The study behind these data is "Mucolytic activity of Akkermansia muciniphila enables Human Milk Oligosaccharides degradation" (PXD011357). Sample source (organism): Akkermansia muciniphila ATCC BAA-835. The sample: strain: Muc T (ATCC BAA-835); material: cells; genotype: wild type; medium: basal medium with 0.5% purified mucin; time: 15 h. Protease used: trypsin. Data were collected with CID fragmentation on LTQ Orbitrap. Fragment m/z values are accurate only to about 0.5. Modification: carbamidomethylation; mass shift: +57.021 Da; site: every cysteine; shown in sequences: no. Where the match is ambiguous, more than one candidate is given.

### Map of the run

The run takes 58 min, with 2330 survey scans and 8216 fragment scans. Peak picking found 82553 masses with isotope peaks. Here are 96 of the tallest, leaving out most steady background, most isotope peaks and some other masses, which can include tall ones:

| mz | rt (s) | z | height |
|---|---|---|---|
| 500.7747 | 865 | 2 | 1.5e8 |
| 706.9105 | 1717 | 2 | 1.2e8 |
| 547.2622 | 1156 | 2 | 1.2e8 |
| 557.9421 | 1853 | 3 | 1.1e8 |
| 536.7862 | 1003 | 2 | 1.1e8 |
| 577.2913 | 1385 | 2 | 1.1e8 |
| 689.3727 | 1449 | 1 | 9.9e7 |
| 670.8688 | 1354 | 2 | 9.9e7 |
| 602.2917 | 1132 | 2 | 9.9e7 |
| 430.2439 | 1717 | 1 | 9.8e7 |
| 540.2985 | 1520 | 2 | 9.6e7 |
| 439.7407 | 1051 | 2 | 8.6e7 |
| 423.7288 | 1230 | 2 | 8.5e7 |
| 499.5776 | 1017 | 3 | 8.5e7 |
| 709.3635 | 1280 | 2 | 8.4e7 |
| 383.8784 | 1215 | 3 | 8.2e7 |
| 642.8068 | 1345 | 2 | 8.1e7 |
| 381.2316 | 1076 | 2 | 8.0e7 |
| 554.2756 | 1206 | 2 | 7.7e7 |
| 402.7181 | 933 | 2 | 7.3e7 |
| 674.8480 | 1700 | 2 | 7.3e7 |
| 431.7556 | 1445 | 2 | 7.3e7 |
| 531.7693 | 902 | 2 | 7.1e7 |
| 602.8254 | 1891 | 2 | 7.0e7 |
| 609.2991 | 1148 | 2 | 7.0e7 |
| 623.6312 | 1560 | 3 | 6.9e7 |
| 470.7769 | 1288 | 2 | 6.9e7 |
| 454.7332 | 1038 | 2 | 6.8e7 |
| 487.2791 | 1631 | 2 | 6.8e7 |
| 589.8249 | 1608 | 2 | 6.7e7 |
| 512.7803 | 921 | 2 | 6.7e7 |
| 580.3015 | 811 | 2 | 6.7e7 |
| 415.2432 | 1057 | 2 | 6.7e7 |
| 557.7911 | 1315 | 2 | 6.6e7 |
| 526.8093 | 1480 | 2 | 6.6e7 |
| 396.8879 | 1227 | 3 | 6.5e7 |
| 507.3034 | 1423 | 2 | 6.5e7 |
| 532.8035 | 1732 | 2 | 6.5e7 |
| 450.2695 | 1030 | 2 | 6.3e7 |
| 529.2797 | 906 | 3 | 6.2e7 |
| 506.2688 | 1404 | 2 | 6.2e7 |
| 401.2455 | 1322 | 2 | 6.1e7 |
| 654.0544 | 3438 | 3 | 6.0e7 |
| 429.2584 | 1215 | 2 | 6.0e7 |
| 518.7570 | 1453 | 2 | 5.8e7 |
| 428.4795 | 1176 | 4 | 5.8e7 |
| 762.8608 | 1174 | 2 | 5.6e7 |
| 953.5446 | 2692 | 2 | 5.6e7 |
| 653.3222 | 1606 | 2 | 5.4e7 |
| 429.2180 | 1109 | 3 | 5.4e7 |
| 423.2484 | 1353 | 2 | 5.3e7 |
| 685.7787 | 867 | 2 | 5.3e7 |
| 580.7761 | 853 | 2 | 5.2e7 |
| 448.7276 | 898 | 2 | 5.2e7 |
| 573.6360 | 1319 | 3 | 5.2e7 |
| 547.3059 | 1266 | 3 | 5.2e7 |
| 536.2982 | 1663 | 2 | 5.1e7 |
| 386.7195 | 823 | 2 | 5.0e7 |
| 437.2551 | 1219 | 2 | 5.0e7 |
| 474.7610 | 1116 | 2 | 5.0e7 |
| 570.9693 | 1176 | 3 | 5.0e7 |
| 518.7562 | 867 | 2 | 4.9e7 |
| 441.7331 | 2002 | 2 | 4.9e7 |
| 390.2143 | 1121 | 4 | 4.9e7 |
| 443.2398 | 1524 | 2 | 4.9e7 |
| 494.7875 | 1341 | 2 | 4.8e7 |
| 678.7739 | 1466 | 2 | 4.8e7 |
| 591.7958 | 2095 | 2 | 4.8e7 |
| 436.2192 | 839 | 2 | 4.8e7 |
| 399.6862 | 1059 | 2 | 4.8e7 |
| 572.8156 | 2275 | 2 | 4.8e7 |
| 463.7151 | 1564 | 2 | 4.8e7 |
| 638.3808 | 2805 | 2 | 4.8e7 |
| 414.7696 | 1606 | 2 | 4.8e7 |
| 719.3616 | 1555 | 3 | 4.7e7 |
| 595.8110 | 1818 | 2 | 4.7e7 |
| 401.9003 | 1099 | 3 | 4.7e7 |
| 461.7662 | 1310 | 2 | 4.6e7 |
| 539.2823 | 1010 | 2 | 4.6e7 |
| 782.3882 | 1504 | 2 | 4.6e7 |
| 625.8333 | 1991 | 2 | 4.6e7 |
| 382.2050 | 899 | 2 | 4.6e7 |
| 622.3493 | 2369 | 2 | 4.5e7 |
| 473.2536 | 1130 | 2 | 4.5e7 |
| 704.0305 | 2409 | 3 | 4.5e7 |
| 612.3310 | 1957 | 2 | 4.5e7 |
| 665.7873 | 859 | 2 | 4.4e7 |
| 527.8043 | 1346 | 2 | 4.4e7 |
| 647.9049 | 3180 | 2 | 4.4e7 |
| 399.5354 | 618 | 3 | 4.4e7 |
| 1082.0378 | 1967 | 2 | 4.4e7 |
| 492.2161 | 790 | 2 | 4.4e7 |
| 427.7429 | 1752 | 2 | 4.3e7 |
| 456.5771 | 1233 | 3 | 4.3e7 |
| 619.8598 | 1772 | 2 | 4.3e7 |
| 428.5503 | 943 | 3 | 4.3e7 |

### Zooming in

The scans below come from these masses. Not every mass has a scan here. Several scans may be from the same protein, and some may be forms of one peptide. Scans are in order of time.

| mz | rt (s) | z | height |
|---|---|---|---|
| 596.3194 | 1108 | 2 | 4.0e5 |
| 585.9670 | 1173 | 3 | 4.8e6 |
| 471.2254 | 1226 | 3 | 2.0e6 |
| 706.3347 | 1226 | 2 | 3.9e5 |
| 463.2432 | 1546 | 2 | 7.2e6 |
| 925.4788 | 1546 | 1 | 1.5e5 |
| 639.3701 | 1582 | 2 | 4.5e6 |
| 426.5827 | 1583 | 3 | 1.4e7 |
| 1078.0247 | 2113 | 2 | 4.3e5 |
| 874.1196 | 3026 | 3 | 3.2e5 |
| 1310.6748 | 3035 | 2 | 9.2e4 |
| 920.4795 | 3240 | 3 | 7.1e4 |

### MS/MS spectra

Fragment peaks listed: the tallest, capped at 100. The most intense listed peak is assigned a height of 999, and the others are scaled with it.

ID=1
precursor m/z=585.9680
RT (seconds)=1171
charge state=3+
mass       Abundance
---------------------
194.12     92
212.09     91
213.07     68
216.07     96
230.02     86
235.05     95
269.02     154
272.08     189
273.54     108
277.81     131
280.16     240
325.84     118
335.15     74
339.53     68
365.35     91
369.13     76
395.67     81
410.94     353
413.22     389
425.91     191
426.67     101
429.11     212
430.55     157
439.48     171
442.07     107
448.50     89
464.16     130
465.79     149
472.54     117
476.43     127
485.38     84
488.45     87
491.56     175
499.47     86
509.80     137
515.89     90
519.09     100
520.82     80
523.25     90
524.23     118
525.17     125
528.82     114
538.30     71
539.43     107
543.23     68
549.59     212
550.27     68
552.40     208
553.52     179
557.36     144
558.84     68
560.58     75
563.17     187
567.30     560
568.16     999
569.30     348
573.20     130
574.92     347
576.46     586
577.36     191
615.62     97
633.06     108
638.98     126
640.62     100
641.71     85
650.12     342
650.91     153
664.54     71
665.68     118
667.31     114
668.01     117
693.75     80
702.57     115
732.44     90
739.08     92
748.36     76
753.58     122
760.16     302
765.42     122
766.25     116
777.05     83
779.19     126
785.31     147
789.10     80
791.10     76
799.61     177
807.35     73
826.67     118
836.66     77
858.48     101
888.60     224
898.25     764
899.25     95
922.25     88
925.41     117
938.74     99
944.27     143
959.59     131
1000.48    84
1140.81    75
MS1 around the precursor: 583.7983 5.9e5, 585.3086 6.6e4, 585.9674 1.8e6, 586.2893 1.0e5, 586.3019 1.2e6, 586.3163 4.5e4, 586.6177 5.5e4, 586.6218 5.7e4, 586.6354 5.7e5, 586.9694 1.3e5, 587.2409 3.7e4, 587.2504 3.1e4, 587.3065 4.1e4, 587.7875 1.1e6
Fragment assignments: none
Suggested sequence: no confident match

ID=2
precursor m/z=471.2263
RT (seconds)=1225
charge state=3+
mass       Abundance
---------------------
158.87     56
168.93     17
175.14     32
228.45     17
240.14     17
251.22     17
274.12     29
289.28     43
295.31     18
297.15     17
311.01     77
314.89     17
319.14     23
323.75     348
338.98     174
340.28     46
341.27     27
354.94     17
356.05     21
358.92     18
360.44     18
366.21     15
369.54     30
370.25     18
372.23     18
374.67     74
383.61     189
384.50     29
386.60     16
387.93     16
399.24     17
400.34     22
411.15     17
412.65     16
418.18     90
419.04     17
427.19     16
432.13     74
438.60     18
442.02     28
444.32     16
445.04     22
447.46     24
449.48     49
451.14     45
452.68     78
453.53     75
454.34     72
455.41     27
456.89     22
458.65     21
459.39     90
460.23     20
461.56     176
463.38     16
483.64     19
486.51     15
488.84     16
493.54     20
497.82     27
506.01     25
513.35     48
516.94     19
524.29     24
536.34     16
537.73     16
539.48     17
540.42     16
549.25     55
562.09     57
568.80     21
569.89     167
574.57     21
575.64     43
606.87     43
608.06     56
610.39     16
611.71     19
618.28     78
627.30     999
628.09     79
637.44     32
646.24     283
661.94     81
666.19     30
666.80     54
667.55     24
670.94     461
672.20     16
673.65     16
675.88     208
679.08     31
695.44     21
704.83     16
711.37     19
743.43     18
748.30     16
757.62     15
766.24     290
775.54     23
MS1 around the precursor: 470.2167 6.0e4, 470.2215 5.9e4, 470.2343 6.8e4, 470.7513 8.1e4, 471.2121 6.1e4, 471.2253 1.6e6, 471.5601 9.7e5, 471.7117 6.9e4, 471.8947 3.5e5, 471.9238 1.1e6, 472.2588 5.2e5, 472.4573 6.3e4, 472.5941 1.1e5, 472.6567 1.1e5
Fragment assignments:
175.14 → y1
274.12 → b3
323.75 → y5^2
383.61 → b7^2
418.18 → y3
419.04 → y3 iso1
524.29 → b5
549.25 → y4
569.89 → y9^2
627.30 → y10^2
646.24 → y5
661.94 → y11-H2O^2
670.94 → y11^2
766.24 → b7
Suggested sequence: ASDIHIEPMENR
Certainty: firm, 99%
From: Type II secretion system protein E (Amuc_1586, B2ULL9)

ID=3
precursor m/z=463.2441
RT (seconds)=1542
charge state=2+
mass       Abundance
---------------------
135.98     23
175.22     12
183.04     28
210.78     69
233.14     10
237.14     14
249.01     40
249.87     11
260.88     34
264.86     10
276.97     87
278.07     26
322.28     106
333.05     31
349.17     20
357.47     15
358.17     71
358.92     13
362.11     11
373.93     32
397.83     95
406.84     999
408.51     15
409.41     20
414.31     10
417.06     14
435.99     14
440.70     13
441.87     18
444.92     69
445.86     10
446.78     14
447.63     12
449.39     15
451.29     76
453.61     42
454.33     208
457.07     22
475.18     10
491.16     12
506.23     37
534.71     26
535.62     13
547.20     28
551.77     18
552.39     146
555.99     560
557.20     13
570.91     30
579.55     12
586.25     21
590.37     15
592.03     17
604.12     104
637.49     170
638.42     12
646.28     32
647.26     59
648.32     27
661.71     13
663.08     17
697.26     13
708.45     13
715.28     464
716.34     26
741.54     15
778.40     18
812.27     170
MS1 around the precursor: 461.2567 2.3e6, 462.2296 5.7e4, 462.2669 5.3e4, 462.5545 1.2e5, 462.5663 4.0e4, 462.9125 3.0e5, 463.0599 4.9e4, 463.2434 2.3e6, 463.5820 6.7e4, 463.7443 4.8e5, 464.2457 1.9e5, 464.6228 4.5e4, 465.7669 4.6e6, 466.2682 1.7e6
Fragment assignments:
135.98 → Imm-Y
183.04 → a2
276.97 → y4^2
322.28 → y2
358.17 → y5^2
373.93 → b3
397.83 → y6-H2O^2
406.84 → y6^2
451.29 → y3
454.33 → p-H2O^2
457.07 → b4-H2O
552.39 → y4
586.25 → b5-H2O
604.12 → b5
715.28 → y5
716.34 → y5 iso1
812.27 → y6
Suggested sequence: LPYTEFR
Certainty: firm, 99%
From: L-threonine 3-dehydrogenase (tdh, B2UMC7)

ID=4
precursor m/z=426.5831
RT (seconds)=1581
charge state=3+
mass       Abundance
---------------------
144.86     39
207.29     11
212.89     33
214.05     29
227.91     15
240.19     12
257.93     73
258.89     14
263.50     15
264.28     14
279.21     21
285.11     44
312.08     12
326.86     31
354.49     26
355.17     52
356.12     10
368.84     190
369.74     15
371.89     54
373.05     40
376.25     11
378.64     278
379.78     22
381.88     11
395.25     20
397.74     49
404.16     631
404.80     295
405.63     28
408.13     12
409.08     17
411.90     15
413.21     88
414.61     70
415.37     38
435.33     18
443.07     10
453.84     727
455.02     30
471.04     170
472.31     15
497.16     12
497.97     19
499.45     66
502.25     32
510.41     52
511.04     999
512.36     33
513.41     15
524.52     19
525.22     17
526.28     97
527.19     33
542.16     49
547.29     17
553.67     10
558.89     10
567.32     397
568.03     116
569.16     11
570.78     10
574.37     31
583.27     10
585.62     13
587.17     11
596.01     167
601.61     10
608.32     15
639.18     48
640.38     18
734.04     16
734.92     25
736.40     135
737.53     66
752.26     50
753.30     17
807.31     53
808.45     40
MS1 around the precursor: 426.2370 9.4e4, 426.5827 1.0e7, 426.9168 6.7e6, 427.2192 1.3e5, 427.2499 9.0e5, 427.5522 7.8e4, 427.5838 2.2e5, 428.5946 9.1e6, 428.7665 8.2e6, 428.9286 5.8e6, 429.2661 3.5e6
Fragment assignments:
144.86 → b2
257.93 → b3
368.84 → y6^2
371.89 → b4
378.64 → y10^3
404.16 → y7^2
413.21 → y3
453.84 → y8^2
471.04 → b5
511.04 → y9^2
526.28 → y4
527.19 → y4 iso1
542.16 → b6
567.32 → y10^2
596.01 → y11^2
736.40 → y6
737.53 → y6 iso1
752.26 → b8
753.30 → b8 iso1
807.31 → y7
Suggested sequence: SGLNVAPIITHR
Certainty: firm, 99%
From: L-threonine 3-dehydrogenase (tdh, B2UMC7)

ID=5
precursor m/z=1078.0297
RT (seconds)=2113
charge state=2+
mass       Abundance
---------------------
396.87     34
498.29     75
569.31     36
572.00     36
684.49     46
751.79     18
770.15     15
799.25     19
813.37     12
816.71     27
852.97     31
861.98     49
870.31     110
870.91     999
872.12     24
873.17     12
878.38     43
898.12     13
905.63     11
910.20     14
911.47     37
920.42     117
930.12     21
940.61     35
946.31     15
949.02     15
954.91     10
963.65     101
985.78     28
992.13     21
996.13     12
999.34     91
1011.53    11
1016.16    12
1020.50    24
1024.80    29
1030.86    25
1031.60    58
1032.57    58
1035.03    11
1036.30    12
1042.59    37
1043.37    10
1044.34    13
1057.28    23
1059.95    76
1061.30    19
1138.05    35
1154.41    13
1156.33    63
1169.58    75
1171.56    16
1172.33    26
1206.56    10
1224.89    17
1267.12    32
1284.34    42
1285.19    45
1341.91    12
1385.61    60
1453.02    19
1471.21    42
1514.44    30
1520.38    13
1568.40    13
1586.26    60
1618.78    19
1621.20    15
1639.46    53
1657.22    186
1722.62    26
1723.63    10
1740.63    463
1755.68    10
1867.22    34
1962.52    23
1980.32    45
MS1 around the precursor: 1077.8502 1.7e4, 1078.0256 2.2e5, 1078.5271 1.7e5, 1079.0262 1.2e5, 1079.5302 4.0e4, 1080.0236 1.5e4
Fragment assignments:
396.87 → b4-H2O
498.29 → y4
569.31 → y5
870.31 → y8
870.91 → y16^2
920.42 → y17^2
963.65 → y18^2
999.34 → y9
1020.50 → y19^2
1156.33 → b11
1169.58 → y11
1284.34 → y12
1285.19 → b12
1385.61 → y13
1514.44 → y14
1639.46 → b16-H2O
1657.22 → b16
1722.62 → y16-H2O
1740.63 → y16
Suggested sequence: DLSVPEETDGLEGEDAPIIR
Certainty: firm, 99%
From: Type II secretion system protein E (Amuc_1586, B2ULL9)

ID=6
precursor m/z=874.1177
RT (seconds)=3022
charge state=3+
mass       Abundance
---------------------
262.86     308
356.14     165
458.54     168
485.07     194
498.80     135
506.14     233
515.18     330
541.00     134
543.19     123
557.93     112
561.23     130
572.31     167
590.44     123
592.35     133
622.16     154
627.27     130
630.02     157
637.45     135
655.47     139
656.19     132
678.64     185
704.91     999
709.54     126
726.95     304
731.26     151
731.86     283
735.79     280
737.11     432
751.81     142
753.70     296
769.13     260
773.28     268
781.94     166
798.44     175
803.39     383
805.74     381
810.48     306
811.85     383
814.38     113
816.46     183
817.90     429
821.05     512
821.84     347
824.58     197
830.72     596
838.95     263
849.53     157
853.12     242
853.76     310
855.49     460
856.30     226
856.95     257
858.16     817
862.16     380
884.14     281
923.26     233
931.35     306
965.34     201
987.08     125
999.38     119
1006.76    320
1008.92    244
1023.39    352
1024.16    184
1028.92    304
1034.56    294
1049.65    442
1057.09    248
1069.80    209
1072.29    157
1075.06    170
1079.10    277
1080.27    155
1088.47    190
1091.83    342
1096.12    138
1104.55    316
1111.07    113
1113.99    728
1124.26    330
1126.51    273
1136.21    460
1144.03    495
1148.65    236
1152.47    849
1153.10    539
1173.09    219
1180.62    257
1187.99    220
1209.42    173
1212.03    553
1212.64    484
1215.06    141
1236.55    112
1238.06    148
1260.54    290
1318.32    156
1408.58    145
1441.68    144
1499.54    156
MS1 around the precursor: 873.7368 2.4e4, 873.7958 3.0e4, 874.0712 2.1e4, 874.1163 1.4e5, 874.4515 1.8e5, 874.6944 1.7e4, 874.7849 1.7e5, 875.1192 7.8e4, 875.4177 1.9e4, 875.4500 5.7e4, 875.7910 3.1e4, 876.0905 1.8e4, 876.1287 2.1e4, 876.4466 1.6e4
Fragment assignments:
655.47 → b13^2
704.91 → y13^2
798.44 → y7
811.85 → y15^2
849.53 → b9-H2O
855.49 → y8
856.30 → y8 iso1
1180.62 → y11
1212.64 → b12
1260.54 → y24^2
Suggested sequence: TQAGPGLELMDVPMPEVGPNDVLIK
Certainty: good, 90%
From: L-threonine 3-dehydrogenase (tdh, B2UMC7)

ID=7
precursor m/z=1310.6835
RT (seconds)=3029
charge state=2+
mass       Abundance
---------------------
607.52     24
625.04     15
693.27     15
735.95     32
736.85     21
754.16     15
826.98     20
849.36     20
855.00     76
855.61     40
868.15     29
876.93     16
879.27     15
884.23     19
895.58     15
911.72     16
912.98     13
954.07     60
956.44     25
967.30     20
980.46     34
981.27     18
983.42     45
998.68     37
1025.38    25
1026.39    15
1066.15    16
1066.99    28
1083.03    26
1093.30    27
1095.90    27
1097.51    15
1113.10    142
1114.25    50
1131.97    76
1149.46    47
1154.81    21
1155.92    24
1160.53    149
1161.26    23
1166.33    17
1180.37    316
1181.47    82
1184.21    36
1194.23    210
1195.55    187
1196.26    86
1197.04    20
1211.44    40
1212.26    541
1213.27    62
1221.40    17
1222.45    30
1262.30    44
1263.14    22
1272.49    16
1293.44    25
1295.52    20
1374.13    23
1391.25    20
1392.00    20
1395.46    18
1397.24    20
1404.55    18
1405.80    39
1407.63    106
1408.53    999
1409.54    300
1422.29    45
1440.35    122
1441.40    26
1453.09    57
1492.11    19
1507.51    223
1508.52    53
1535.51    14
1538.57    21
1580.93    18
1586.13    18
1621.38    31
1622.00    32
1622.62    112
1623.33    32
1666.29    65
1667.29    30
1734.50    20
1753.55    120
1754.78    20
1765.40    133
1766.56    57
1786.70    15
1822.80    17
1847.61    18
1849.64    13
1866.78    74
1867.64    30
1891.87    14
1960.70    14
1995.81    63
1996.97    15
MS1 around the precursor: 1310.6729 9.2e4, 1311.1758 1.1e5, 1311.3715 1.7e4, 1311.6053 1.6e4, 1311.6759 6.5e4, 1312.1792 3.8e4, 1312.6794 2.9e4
Same neutral mass as scan 6, in a different charge state and at about the same time. The peaks in common include scan 6's b12, y8 and y11.
Fragment assignments:
735.95 → b8-H2O
855.00 → y8
954.07 → y9
1113.10 → b11
1114.25 → b11 iso1
1131.97 → y21^2
1160.53 → y22^2
1180.37 → y11
1181.47 → y11 iso1
1194.23 → b12-H2O
1196.26 → y23^2
1212.26 → b12
1213.27 → b12 iso1
1293.44 → y12-H2O
1408.53 → y13
1409.54 → y13 iso1
1422.29 → b14-H2O
1440.35 → b14
1441.40 → b14 iso1
1507.51 → y14
1508.52 → y14 iso1
1622.62 → y15
1666.29 → b16
1667.29 → b16 iso1
1753.55 → y16
1765.40 → b17
1766.56 → b17 iso1
1866.78 → y17
1867.64 → y17 iso1
1995.81 → y18
1996.97 → y18 iso1
Suggested sequence: TQAGPGLELMDVPMPEVGPNDVLIK
Certainty: good, 90%
From: L-threonine 3-dehydrogenase (tdh, B2UMC7)

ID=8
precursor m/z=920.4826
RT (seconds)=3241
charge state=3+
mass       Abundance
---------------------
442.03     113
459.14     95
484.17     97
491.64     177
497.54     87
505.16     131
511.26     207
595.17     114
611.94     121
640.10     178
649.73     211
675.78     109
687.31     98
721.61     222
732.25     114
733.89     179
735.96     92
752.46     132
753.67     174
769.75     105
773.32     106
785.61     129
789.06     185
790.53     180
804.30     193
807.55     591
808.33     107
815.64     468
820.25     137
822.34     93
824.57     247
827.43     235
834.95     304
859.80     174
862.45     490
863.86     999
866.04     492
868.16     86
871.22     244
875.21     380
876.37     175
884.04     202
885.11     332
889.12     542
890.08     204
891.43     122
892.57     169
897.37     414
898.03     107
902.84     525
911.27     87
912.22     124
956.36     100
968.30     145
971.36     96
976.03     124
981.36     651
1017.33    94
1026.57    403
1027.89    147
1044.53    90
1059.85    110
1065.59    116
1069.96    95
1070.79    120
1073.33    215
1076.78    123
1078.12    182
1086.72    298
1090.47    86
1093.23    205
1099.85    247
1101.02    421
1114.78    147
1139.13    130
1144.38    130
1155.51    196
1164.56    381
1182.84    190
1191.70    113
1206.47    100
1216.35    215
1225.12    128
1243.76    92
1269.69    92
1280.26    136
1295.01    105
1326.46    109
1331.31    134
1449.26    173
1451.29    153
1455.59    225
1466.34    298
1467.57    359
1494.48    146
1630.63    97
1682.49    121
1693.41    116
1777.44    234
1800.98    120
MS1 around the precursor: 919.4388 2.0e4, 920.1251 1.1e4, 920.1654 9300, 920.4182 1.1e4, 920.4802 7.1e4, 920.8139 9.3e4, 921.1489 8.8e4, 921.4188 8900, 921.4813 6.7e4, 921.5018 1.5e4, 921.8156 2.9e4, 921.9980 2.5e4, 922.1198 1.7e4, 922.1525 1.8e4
Fragment assignments: none
Suggested sequence: not identified

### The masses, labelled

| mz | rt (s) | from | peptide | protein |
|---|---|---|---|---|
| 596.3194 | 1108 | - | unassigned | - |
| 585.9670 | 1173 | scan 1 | unassigned | - |
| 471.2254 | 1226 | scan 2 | ASDIHIEPMENR | Type II secretion system protein E (B2ULL9) |
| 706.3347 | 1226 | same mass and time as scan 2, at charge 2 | ASDIHIEPMENR | Type II secretion system protein E (B2ULL9) |
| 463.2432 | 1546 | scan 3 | LPYTEFR | tdh |
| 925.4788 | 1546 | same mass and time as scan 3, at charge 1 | LPYTEFR | tdh |
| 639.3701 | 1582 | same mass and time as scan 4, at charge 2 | SGLNVAPIITHR | tdh |
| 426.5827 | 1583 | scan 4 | SGLNVAPIITHR | tdh |
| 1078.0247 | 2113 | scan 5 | DLSVPEETDGLEGEDAPIIR | Type II secretion system protein E (B2ULL9) |
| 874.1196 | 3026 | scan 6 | TQAGPGLELMDVPMPEVGPNDVLIK | tdh |
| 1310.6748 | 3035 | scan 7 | TQAGPGLELMDVPMPEVGPNDVLIK | tdh |
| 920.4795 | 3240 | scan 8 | unassigned | - |

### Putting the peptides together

- Scans 2 and 5: 2 peptides of Type II secretion system protein E (Amuc_1586, B2ULL9). These scans cover residues 143-162 and 176-187 of its 546 residues.
- Scans 3, 4, 6 and 7: 3 peptides of L-threonine 3-dehydrogenase (tdh, B2UMC7). These scans cover residues 10-34 and 307-325 of its 345 residues.